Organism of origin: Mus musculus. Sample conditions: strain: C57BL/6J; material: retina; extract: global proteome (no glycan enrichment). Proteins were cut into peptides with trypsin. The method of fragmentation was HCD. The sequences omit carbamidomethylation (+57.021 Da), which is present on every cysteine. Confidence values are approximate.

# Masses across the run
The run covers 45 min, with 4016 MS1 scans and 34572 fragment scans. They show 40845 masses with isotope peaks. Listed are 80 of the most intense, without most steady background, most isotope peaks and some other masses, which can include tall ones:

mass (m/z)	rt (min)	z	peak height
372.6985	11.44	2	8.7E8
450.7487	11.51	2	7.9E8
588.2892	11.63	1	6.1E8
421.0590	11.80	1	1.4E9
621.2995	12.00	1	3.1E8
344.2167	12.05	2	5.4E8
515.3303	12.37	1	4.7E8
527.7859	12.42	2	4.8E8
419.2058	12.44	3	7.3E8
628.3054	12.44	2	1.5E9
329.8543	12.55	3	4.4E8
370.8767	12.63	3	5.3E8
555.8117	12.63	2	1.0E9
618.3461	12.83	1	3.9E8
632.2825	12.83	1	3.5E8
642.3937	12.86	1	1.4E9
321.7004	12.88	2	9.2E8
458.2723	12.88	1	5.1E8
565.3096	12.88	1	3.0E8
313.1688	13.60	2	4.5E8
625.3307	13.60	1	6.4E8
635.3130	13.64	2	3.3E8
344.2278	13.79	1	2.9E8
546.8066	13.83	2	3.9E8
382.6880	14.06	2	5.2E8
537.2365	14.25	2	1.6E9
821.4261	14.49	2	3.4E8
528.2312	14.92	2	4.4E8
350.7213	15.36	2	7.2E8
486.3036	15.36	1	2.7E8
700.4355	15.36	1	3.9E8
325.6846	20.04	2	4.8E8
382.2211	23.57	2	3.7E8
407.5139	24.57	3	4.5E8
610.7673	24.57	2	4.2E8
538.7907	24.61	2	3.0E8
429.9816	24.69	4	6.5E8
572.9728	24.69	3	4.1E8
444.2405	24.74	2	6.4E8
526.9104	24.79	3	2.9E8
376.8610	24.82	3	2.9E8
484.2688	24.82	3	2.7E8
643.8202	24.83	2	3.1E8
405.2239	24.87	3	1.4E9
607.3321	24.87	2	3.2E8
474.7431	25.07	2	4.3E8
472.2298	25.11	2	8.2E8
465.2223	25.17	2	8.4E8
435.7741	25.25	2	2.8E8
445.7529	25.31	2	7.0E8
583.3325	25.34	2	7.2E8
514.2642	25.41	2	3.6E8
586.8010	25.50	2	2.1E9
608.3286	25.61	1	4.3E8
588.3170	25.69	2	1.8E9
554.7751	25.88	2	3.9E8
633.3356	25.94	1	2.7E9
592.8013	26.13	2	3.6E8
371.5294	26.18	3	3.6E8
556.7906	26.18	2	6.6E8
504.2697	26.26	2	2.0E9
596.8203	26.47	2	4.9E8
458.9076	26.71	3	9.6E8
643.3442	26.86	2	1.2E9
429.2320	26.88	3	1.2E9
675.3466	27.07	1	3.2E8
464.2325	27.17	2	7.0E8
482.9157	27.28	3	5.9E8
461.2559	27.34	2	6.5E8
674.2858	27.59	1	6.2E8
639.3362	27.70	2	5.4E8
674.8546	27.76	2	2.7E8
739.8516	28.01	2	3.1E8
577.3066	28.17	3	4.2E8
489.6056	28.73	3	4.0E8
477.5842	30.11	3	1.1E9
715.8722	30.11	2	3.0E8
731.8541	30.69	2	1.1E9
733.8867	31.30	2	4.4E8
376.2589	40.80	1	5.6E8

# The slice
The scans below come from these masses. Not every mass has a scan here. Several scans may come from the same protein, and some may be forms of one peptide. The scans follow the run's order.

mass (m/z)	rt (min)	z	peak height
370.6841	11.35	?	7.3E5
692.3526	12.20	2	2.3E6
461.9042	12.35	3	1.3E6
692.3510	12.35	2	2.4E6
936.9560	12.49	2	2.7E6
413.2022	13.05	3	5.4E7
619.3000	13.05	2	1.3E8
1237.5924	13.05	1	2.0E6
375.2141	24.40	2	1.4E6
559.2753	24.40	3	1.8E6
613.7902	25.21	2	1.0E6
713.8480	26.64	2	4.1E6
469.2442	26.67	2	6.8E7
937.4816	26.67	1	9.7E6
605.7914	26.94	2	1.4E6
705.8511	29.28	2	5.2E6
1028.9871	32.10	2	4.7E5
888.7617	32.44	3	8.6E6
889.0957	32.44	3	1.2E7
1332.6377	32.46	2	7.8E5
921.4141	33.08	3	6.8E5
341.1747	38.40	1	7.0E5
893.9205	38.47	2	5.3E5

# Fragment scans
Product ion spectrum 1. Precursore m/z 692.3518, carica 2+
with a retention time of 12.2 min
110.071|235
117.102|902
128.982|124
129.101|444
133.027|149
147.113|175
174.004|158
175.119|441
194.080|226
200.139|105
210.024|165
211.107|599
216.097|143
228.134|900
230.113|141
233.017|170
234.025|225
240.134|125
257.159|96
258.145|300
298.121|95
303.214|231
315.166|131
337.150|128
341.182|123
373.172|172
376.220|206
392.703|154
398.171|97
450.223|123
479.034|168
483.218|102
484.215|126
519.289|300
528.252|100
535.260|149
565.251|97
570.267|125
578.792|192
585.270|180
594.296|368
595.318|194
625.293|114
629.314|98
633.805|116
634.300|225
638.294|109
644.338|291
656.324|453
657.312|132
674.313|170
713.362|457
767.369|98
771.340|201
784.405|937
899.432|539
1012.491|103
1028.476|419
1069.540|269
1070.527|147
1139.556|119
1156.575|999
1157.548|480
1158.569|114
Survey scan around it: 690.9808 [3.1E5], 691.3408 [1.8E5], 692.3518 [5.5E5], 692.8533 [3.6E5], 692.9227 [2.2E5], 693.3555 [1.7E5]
Peak annotations: nothing assigned
Top candidate: unknown

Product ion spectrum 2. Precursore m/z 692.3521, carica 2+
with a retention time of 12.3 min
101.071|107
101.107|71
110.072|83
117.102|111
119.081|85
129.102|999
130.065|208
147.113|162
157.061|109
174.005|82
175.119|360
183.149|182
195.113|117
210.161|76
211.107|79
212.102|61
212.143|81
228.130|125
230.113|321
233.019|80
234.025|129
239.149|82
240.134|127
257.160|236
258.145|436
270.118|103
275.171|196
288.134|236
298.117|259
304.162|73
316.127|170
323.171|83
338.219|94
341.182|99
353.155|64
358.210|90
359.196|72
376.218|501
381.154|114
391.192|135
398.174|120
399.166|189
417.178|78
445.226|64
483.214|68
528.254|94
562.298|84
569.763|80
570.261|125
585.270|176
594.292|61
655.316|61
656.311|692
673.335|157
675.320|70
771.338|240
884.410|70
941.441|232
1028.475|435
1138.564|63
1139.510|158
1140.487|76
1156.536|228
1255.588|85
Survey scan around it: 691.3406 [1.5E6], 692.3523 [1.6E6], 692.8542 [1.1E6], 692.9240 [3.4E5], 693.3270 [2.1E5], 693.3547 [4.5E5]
Peak annotations: 175.119 y1 +R, 304.162 y2 +E, 391.192 y3 +S, 528.254 y4 +H, 585.270 y5 +G, 656.311 y6 +A, 771.338 y7 +D, 884.410 y8 +L, 941.441 y9 +G, 1028.475 y10 +S, 1156.536 y11 +Q, 1255.588 y12 +V, 1139.510 y11-NH3, 569.763 y11-H2O++, 570.261 y11-NH3++, 210.161 b2-H2O, 338.219 b3-H2O, 101.107 a1, 240.134 SGL-H2O internal, 258.145 SGL internal, 353.155 AGHS internal, 381.154 DAGH internal, 101.071 imm Q, 110.072 imm H
Top candidate: KVQSGLDAGHSER
Estimated probability: 99%
Other possibilities: nothing close
From: Alpha-crystallin A chain (Cryaa, P24622)

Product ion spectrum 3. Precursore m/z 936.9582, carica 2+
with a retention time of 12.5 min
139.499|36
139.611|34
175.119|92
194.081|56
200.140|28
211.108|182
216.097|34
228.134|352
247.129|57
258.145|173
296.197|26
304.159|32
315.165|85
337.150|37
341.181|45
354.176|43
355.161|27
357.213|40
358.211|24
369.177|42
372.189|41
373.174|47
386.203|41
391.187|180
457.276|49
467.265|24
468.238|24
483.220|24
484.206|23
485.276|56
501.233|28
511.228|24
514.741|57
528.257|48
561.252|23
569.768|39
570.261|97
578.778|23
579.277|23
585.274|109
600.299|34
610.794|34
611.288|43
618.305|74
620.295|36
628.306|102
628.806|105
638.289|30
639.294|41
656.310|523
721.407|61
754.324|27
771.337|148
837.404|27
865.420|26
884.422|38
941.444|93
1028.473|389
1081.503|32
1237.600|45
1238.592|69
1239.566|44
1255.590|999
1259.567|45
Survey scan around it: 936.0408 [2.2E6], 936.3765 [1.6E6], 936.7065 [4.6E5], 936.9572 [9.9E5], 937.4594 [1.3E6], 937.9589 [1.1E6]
Relative to scan 2, this peptide measures about 489.21 Da heavier. Shared peaks include scan 2's y4, y5, y6, y7, y8, y9, y10 and y12.
Peak annotations: 175.119 y1 +R, 304.159 y2 +E, 528.257 y4 +HS, 585.274 y5 +G, 656.310 y6 +A, 771.337 y7 +D, 884.422 y8 +L, 941.444 y9 +G, 1028.473 y10 +S, 514.741 y10++, 1255.590 y12 +VQ, 628.306 y12++, 511.228 y4-NH3, 569.768 y11-H2O++, 570.261 y11-NH3++, 1237.600 y12-H2O, 600.299 b12-H2O++, 200.140 VQ-CO internal, 216.097 QS internal, 228.134 VQ internal, 258.145 SGL internal, 315.165 VQS internal, 372.189 VQSG internal, 373.174 SGLD internal, 386.203 QSGL internal, 628.806 y12++ isotope
Top candidate: TFSGPKVQSGLDAGHSER
Estimated probability: 90%
Other possibilities: nothing close
From: Alpha-crystallin A chain (Cryaa, P24622)

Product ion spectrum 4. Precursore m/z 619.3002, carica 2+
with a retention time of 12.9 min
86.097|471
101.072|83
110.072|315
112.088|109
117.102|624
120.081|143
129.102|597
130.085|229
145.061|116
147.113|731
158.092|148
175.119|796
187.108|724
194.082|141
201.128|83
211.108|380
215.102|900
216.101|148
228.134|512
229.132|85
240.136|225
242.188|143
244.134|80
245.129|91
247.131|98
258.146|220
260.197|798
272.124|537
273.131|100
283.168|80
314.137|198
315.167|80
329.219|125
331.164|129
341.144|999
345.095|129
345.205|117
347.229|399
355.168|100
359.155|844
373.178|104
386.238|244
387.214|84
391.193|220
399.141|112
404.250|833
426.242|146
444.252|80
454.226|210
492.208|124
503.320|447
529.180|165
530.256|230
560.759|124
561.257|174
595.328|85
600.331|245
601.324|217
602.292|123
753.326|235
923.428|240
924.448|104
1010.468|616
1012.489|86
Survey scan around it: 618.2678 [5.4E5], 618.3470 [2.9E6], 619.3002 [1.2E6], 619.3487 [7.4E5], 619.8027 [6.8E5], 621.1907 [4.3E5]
Peak annotations: 175.119 y1 +R, 391.193 y3 +SE, 753.326 y7, 923.428 y9 +GL, 1010.468 y10 +S, 228.134 b2 +VQ, 315.167 b3 +S, 158.092 y1-NH3, 373.178 y3-H2O, 560.759 y11-H2O++, 561.257 y11-NH3++, 211.108 b2-NH3, 240.136 SGL-H2O internal, 258.146 SGL internal, 86.097 imm L/I, 101.072 imm Q, 110.072 imm H, 112.088 imm R-NH3
Top candidate: VQSGLD(-18.01)AGHSER
Estimated probability: 30%
Other possibilities: none of these (70%)
From: Alpha-crystallin A chain (Cryaa, P24622), if the peptide is right

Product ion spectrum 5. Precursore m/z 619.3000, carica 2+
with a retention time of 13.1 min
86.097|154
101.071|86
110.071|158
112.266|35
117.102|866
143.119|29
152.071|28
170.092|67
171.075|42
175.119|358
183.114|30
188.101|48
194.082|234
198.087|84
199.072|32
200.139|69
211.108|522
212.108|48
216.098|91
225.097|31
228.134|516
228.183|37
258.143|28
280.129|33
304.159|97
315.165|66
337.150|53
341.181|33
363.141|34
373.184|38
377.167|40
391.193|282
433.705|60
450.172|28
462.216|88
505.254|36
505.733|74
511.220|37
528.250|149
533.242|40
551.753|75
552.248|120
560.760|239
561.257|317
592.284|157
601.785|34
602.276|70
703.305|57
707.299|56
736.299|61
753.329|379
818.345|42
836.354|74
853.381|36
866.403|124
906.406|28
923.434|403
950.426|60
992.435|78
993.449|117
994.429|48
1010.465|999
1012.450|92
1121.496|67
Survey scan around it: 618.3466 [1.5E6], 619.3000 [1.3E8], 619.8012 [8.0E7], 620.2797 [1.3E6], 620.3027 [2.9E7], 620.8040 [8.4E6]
Compared with scan 2, the neutral mass is about 146.10 Da lighter. Recurring here: scan 2's y1, y2, y3 and y4.
Peak annotations: 175.119 y1 +R, 304.159 y2 +E, 391.193 y3 +S, 528.250 y4 +H, 753.329 y7 +D(-18.01)AG, 377.167 y7++, 866.403 y8 +L, 433.705 y8++, 923.434 y9 +G, 462.216 y9++, 1010.465 y10 +S, 505.733 y10++, 228.134 b2 +VQ, 315.165 b3 +S, 373.184 y3-H2O, 511.220 y4-NH3, 736.299 y7-NH3, 906.406 y9-NH3, 992.435 y10-H2O, 993.449 y10-NH3, 1121.496 y11-NH3, 560.760 y11-H2O++, 561.257 y11-NH3++, 211.108 b2-NH3, 200.139 a2, 188.101 QS-CO internal, 198.087 QS-H2O internal, 216.098 QS internal, 225.097 HS internal, 258.143 SGL internal, 363.141 D(-18.01)AGH internal, 86.097 imm L/I, 101.071 imm Q, 110.071 imm H, 212.108 b2-NH3 isotope
Top candidate: VQSGLD(-18.01)AGHSER
Estimated probability: 85%
Other possibilities: none of these (15%)
From: Alpha-crystallin A chain (Cryaa, P24622)

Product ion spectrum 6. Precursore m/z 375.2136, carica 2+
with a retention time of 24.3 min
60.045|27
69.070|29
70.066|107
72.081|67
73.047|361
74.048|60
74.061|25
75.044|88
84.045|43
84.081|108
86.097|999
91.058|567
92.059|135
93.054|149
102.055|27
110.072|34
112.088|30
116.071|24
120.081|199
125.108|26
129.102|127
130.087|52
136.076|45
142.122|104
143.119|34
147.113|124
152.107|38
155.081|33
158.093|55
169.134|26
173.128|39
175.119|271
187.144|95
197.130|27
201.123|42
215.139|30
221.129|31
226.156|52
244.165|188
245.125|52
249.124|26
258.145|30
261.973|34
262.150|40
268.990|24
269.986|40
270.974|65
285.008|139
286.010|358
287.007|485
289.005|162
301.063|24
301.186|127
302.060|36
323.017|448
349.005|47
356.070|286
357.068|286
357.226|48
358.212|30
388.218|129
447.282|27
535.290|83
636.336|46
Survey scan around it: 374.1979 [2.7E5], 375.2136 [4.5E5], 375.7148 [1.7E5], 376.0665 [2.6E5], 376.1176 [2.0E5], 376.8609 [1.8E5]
Peak annotations: 147.113 y1 +K, 244.165 y2 +P, 301.186 y3 +G, 388.218 y4 +S, 535.290 y5 +F, 636.336 y6 +T, 215.139 b2 +LT, 129.102 y1-H2O, 130.087 y1-NH3, 226.156 y2-H2O, 197.130 b2-H2O, 187.144 a2, 60.045 imm S, 70.066 imm P, 74.061 imm T, 84.081 imm K-NH3, 86.097 imm L/I, 120.081 imm F
Top candidate: LTFSGPK
Estimated probability: 95%
Other possibilities: nothing close
From: Alpha-crystallin A chain (Cryaa, P24622)

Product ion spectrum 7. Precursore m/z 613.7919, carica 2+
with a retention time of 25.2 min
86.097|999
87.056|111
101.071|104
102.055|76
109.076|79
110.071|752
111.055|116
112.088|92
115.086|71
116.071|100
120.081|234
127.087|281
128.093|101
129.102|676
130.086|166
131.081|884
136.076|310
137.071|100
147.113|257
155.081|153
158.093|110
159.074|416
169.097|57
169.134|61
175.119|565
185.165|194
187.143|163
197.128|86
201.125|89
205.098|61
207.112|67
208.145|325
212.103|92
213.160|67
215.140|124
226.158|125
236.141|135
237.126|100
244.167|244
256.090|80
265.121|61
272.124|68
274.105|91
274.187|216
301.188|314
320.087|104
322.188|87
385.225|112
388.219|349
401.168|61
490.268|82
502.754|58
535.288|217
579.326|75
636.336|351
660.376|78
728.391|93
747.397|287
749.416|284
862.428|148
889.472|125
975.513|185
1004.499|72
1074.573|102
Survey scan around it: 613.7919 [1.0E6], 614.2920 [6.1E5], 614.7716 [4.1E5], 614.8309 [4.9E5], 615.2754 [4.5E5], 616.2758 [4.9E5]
Against scan 6, the neutral mass is about 477.16 Da heavier. Recurring here: that scan's y1, y2, y3, y4, y5 and y6.
Peak annotations: 147.113 y1 +K, 244.167 y2 +P, 301.188 y3 +G, 388.219 y4 +S, 535.288 y5 +F, 636.336 y6 +T, 749.416 y7 +L, 159.074 b2 +SA, 274.105 b3 +D, 129.102 y1-H2O, 130.086 y1-NH3, 1004.499 y10-CH4SO, 256.090 b3-H2O, 131.081 a2, 86.097 imm L/I, 120.081 imm F
Top candidate: SADGM(+15.99)LTFSGPK
Estimated probability: 99%
Other possibilities: nothing close
From: Alpha-crystallin A chain (Cryaa, P24622)

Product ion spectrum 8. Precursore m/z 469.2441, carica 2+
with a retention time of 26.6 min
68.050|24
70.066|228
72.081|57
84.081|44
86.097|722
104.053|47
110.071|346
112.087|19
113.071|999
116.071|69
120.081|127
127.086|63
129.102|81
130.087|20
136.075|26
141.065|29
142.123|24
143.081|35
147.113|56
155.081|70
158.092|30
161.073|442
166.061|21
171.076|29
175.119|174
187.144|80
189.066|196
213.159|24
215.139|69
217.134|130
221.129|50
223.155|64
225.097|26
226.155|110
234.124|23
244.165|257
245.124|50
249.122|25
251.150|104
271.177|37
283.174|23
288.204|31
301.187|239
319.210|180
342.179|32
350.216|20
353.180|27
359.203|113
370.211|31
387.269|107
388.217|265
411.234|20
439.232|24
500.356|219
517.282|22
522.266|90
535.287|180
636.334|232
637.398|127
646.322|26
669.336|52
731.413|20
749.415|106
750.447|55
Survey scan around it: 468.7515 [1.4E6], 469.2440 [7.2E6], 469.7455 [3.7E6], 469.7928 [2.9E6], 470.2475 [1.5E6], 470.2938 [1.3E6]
Against scan 6, this peptide measures about 188.06 Da heavier. The peaks in common include scan 6's y1, y2, y3, y4, y5 and y6.
Peak annotations: 147.113 y1 +K, 244.165 y2 +P, 301.187 y3 +G, 388.217 y4 +S, 535.287 y5 +F, 636.334 y6 +T, 749.415 y7 +L, 189.066 b2 +GM, 129.102 y1-H2O, 130.087 y1-NH3, 226.155 y2-H2O, 283.174 y3-H2O, 370.211 y4-H2O, 731.413 y7-H2O, 161.073 a2, 127.086 GP-CO internal, 155.081 GP internal, 187.144 LT-CO internal, 215.139 LT internal, 221.129 TF-CO internal, 249.122 TF internal, 70.066 imm P, 84.081 imm K-NH3, 86.097 imm L/I, 104.053 imm M, 120.081 imm F
Top candidate: GMLTFSGPK
Estimated probability: 99%
Other possibilities: nothing close
From: Alpha-crystallin A chain (Cryaa, P24622)

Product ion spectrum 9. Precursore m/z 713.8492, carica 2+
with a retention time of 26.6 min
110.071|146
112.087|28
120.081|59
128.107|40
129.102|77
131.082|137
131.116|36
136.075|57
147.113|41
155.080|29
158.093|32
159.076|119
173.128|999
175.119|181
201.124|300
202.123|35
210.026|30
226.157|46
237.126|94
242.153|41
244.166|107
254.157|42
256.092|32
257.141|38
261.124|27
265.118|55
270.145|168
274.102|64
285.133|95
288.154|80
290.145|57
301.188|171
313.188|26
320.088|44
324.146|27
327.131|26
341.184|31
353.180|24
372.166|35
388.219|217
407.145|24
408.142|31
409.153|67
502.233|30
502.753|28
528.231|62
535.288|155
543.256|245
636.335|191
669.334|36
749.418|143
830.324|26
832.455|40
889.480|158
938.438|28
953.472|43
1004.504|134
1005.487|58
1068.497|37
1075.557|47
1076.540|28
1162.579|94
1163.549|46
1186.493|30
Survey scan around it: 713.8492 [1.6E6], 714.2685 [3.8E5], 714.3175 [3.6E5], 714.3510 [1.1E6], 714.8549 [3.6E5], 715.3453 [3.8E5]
Relative to scan 7, the neutral mass is about 200.11 Da heavier. Recurring here: scan 7's y1, y2, y3, y4, y5, y6 and y7.
Peak annotations: 147.113 y1 +K, 244.166 y2 +P, 301.188 y3 +G, 388.219 y4 +S, 535.288 y5 +F, 636.335 y6 +T, 749.418 y7 +L, 953.472 y9 +GM(+15.99), 1068.497 y10 +D, 201.124 b2 +SL, 288.154 b3 +S, 129.102 y1-H2O, 226.157 y2-H2O, 832.455 y8-CH4SO, 889.480 y9-CH4SO, 1004.504 y10-CH4SO, 1162.579 y12-CH4SO, 270.145 b3-H2O, 341.184 b4-H2O, 173.128 a2, 131.082 SA-CO internal, 155.080 GP internal, 159.076 SA internal, 256.092 SAD-H2O internal, 274.102 SAD internal, 120.081 imm F
Top candidate: SLSADGM(+15.99)LTFSGPK
Estimated probability: 99%
Other possibilities: nothing close
From: Alpha-crystallin A chain (Cryaa, P24622)

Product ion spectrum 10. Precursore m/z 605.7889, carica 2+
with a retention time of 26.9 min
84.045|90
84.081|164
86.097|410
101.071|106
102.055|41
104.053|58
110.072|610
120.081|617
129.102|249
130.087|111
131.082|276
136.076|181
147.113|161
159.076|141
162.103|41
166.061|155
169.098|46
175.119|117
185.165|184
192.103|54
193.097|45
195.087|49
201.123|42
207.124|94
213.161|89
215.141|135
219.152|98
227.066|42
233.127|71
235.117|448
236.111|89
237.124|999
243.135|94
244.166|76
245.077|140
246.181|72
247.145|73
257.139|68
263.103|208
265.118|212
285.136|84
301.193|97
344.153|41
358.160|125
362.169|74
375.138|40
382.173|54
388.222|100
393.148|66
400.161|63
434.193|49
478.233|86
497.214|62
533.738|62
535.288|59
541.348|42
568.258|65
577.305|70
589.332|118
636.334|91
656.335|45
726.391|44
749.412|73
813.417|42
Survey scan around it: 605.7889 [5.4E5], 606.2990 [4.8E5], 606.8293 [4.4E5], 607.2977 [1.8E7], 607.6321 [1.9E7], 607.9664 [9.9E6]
Against scan 7, this peptide measures about 16.01 Da lighter. Recurring here: scan 7's b2, y1, y2, y4, y5, y6 and y7.
Peak annotations: 147.113 y1 +K, 244.166 y2 +P, 388.222 y4 +SG, 535.288 y5 +F, 636.334 y6 +T, 749.412 y7 +L, 159.076 b2 +SA, 129.102 y1-H2O, 130.087 y1-NH3, 131.082 a2, 84.081 imm K-NH3, 86.097 imm L/I, 104.053 imm M, 120.081 imm F
Top candidate: SADGMLTFSGPK
Estimated probability: 85%
Other possibilities: none of these (15%)
From: Alpha-crystallin A chain (Cryaa, P24622)

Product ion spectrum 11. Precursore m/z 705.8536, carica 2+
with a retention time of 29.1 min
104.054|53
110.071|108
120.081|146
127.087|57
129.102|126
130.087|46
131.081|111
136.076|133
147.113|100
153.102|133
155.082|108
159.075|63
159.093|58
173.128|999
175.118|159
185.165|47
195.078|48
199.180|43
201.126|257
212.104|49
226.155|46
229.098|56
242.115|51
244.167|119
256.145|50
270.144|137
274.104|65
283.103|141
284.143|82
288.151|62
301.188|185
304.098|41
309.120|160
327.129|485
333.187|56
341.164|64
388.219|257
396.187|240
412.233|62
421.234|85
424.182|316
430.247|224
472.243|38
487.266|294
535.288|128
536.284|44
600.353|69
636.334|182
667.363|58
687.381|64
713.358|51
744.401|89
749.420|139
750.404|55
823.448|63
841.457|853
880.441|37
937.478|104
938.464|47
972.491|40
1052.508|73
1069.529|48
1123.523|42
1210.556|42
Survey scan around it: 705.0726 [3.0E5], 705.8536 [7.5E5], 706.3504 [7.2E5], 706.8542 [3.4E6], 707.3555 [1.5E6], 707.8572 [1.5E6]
Relative to scan 9, the neutral mass is about 15.99 Da lighter. The peaks in common include that scan's b3, y1, y2, y3, y4, y5, y6 and y7. Moved by the same mass: that scan's y9 to 937.478, y10 to 1052.508.
Peak annotations: 147.113 y1 +K, 244.167 y2 +P, 301.188 y3 +G, 388.219 y4 +S, 535.288 y5 +F, 636.334 y6 +T, 749.420 y7 +L, 937.478 y9 +GM, 1052.508 y10 +D, 201.126 b2 +SL, 288.151 b3 +S, 129.102 y1-H2O, 130.087 y1-NH3, 226.155 y2-H2O, 270.144 b3-H2O, 173.128 a2, 242.115 SGP internal, 274.104 SAD internal, 304.098 DGM internal, 104.054 imm M, 120.081 imm F
Top candidate: SLSADGMLTFSGPK
Estimated probability: 99%
Other possibilities: nothing close
From: Alpha-crystallin A chain (Cryaa, P24622)

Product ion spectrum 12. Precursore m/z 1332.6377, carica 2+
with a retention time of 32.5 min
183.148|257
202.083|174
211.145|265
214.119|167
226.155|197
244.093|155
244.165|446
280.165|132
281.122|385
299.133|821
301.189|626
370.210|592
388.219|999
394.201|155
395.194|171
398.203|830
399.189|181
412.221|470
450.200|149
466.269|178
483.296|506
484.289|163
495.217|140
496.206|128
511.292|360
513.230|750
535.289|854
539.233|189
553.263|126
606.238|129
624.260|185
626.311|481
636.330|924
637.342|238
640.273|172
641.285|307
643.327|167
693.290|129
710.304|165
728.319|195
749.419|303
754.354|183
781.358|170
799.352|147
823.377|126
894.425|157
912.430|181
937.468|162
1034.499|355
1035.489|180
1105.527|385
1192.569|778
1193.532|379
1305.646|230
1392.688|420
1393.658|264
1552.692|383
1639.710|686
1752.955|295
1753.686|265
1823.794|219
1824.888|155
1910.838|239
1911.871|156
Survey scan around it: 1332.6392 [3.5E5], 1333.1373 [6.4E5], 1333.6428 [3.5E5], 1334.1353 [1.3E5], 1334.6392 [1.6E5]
Relative to scan 11, this peptide measures about 1253.57 Da heavier. Shared peaks include scan 11's y2, y3, y4, y5, y6, y7 and y9.
Peak annotations: 244.165 y2 +PK, 301.189 y3 +G, 388.219 y4 +S, 535.289 y5 +F, 636.330 y6 +T, 749.419 y7 +L, 937.468 y9 +GM, 1034.499 y10 +D(-18.01), 1105.527 y11 +A, 1192.569 y12 +S, 1305.646 y13 +L, 1392.688 y14 +S, 1552.692 y15 +C, 211.145 b2 +LP, 412.221 b4 +SN, 511.292 b5 +V, 626.311 b6 +D, 912.430 b9 +QSA, 226.155 y2-H2O, 370.210 y4-H2O, 280.165 b3-H2O, 394.201 b4-H2O, 395.194 b4-NH3, 894.425 b9-H2O, 183.148 a2, 483.296 a5, 202.083 SN internal, 214.119 NV internal, 244.093 DQ internal, 281.122 PSN-H2O internal, 299.133 PSN internal, 398.203 PSNV internal, 513.230 PSNVD internal, 641.285 PSNVDQ internal
Top candidate: LPSNVDQSALSCSLSAD(-18.01)GMLTFSGPK
Estimated probability: 90%
Other possibilities: nothing close
From: Alpha-crystallin A chain (Cryaa, P24622)

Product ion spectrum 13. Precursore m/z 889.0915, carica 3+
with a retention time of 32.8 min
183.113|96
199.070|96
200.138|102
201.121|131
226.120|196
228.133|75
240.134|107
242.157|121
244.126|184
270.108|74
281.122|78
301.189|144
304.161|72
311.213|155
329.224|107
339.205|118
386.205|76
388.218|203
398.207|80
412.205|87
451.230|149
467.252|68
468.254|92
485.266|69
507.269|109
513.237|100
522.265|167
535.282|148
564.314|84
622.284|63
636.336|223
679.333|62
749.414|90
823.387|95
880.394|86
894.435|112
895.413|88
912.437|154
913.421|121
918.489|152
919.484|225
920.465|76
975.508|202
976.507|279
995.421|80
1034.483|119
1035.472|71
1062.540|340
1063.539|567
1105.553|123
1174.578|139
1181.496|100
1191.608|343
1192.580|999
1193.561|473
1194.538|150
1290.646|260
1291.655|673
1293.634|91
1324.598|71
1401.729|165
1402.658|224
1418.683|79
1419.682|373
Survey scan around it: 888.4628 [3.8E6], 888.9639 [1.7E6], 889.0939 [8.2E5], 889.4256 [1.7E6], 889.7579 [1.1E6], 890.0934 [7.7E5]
Peak annotations: nothing assigned
Top candidate: no reliable match

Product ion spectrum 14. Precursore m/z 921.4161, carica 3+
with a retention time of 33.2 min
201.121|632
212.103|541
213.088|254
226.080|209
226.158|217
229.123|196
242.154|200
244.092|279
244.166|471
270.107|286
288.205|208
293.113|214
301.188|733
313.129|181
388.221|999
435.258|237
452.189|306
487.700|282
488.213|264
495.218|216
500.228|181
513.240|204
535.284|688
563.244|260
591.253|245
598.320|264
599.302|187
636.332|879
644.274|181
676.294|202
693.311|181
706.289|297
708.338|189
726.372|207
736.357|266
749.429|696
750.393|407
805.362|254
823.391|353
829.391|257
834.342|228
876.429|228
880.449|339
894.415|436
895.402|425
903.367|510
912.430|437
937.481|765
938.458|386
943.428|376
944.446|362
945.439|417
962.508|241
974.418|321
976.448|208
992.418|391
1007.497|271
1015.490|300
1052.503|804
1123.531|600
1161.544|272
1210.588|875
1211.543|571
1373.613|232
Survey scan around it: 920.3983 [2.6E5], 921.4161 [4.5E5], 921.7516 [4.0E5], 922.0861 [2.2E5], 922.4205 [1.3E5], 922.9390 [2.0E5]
Against scan 12, the neutral mass is about 97.97 Da heavier. Recurring here: scan 12's y2, y3, y4, y5, y6, y7 and y9.
Peak annotations: 244.166 y2 +PK, 301.188 y3 +G, 388.221 y4 +S, 535.284 y5 +F, 636.332 y6 +T, 749.429 y7 +L, 880.449 y8 +M, 937.481 y9 +G, 1052.503 y10 +D, 1123.531 y11 +A, 1210.588 y12 +S, 829.391 y16++, 591.253 b5, 706.289 b6 +D, 834.342 b7 +Q, 992.418 b9 +SA, 912.430 y18-H2O++, 736.357 b7-H3PO4, 823.391 b8-H3PO4, 903.367 b8-H2O, 894.415 b9-H3PO4, 1007.497 b10-H3PO4, 244.092 DQ internal
Top candidate: LPS(+79.97)NVDQSALSCSLSADGMLTFSGPK
Estimated probability: 90%
Other possibilities: nothing close
From: Alpha-crystallin A chain (Cryaa, P24622)

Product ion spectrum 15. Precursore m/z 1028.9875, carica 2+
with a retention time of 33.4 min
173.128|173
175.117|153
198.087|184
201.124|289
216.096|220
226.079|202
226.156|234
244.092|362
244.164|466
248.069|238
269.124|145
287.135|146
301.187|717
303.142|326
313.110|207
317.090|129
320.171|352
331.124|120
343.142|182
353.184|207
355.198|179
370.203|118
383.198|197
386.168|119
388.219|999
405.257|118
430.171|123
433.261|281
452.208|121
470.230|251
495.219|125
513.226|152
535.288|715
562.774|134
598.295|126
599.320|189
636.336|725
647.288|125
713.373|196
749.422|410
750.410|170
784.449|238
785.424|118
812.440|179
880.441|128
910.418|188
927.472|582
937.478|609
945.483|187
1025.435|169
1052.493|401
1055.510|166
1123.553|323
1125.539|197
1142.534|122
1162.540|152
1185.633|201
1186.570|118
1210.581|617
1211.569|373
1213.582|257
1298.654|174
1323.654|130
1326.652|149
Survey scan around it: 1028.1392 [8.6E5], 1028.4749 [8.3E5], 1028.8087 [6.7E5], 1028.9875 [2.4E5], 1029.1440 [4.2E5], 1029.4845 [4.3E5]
Relative to scan 11, this peptide measures about 646.27 Da heavier. Recurring here: that scan's y2, y3, y4, y5, y6, y7, y9 and y10.
Peak annotations: 244.164 y2 +PK, 301.187 y3 +G, 388.219 y4 +S, 535.288 y5 +F, 636.336 y6 +T, 749.422 y7 +L, 937.478 y9 +GM, 1052.493 y10 +D, 1123.553 y11 +A, 1210.581 y12 +S, 1323.654 y13 +L, 216.096 b2 +QS, 287.135 b3 +A, 647.288 b6 +LSC, 226.156 y2-H2O, 370.203 y4-H2O, 198.087 b2-H2O, 269.124 b3-H2O, 383.198 b4-NH3, 470.230 b5-NH3, 173.128 LS-CO internal, 201.124 LS internal, 244.092 ADG internal, 248.069 SC internal, 331.124 SADG internal
Top candidate: QSALSCSLSADGMLTFSGPK
Estimated probability: 99%
Other possibilities: nothing close
From: Alpha-crystallin A chain (Cryaa, P24622)

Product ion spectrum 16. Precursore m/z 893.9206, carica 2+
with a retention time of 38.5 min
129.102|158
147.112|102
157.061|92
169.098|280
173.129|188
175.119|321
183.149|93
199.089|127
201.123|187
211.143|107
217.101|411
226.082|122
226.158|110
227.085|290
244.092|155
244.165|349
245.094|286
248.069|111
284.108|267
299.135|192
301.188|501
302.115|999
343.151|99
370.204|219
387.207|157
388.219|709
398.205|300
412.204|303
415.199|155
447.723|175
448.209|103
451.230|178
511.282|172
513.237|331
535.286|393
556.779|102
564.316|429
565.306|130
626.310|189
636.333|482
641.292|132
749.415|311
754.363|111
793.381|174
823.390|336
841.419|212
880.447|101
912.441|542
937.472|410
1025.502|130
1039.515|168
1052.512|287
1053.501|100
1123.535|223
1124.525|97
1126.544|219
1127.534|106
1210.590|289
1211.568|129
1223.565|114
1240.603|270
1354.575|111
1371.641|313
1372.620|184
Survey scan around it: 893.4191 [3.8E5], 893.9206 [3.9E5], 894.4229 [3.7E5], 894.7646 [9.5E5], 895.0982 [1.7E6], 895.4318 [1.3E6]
Relative to scan 9, this peptide measures about 360.14 Da heavier. The peaks in common include scan 9's y1, y2, y3, y4, y5, y6 and y7.
Peak annotations: 147.112 y1 +K, 244.165 y2 +P, 301.188 y3 +G, 388.219 y4 +S, 535.286 y5 +F, 636.333 y6 +T, 749.415 y7 +L, 201.123 b2 +LS, 129.102 y1-H2O, 370.204 y4-H2O, 173.129 a2, 244.092 ADG internal
Top candidate: LSCSLSADGM(+15.99)LTFSGPK
Estimated probability: 99%
Other possibilities: nothing close
From: Alpha-crystallin A chain (Cryaa, P24622)

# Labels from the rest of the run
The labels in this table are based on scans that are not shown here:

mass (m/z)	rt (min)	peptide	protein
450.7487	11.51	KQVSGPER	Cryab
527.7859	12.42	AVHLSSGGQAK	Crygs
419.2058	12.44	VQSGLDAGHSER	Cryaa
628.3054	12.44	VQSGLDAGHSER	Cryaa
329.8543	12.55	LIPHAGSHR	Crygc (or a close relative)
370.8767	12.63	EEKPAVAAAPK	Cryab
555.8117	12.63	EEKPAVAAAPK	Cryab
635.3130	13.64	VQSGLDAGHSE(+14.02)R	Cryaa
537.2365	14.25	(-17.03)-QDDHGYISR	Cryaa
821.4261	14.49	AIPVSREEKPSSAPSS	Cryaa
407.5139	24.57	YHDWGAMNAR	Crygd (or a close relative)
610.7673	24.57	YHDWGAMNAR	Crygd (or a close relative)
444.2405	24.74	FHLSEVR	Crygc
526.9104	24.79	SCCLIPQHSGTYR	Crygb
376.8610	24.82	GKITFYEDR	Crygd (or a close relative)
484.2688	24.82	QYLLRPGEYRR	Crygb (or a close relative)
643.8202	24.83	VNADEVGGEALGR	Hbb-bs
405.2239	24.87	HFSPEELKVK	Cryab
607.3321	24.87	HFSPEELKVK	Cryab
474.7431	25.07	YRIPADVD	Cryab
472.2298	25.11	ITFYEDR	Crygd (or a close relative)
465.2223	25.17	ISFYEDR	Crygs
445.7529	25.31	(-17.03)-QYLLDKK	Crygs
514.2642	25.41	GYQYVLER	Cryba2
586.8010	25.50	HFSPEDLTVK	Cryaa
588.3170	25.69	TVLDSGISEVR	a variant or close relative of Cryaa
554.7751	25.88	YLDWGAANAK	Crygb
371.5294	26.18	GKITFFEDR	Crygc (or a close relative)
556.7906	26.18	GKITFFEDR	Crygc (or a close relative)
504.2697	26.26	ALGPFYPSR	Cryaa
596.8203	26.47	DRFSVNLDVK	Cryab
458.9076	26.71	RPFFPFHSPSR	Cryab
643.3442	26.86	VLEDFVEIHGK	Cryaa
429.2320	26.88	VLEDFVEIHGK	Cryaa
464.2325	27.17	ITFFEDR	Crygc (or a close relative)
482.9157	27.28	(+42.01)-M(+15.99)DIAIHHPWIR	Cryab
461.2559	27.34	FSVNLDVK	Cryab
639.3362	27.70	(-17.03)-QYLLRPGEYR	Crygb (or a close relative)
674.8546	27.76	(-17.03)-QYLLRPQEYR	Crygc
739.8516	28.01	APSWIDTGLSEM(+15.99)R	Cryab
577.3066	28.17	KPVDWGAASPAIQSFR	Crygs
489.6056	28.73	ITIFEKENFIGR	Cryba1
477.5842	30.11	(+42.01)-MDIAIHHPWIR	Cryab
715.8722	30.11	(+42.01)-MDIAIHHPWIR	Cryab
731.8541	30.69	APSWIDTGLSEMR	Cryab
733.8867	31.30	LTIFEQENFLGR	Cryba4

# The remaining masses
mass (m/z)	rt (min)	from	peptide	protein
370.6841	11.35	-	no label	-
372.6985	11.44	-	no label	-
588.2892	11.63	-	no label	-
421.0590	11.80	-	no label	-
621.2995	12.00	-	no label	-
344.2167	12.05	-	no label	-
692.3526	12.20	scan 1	no label	-
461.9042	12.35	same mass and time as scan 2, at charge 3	KVQSGLDAGHSER	Cryaa
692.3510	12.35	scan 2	KVQSGLDAGHSER	Cryaa
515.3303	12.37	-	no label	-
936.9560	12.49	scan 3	TFSGPKVQSGLDAGHSER	Cryaa
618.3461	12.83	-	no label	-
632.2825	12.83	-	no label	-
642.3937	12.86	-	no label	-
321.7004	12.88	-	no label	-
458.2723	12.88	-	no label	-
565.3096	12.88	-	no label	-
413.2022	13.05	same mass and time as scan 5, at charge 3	VQSGLD(-18.01)AGHSER	Cryaa
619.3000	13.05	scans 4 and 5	VQSGLD(-18.01)AGHSER	Cryaa
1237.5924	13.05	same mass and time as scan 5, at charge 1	VQSGLD(-18.01)AGHSER	Cryaa
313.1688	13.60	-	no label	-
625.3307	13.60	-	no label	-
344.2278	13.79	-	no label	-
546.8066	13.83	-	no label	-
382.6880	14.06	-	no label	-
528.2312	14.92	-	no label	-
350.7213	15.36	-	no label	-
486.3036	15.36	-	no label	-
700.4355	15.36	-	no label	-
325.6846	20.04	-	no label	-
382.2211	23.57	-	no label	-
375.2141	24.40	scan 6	LTFSGPK	Cryaa
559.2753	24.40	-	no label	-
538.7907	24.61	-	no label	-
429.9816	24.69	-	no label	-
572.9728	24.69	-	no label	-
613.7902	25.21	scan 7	SADGM(+15.99)LTFSGPK	Cryaa
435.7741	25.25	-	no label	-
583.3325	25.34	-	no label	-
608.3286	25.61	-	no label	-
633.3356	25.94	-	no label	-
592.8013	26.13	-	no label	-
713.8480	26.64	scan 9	SLSADGM(+15.99)LTFSGPK	Cryaa
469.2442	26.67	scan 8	GMLTFSGPK	Cryaa
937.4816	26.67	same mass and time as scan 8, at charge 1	GMLTFSGPK	Cryaa
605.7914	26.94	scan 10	SADGMLTFSGPK	Cryaa
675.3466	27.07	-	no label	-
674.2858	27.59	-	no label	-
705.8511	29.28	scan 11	SLSADGMLTFSGPK	Cryaa
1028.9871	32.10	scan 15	QSALSCSLSADGMLTFSGPK	Cryaa
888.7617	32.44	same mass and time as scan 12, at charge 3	LPSNVDQSALSCSLSAD(-18.01)GMLTFSGPK	Cryaa
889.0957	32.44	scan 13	no label	-
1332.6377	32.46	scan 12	LPSNVDQSALSCSLSAD(-18.01)GMLTFSGPK	Cryaa
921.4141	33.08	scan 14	LPS(+79.97)NVDQSALSCSLSADGMLTFSGPK	Cryaa
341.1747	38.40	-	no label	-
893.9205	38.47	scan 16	LSCSLSADGM(+15.99)LTFSGPK	Cryaa
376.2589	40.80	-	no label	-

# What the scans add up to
- Scans 2, 3, 5, 6, 7, 8, 9, 10, 11, 12, 14, 15 and 16: 10 peptides of Alpha-crystallin A chain (Cryaa, P24622). These scans cover residues 143-180 of its 196 residues. Scan 4 may belong here too.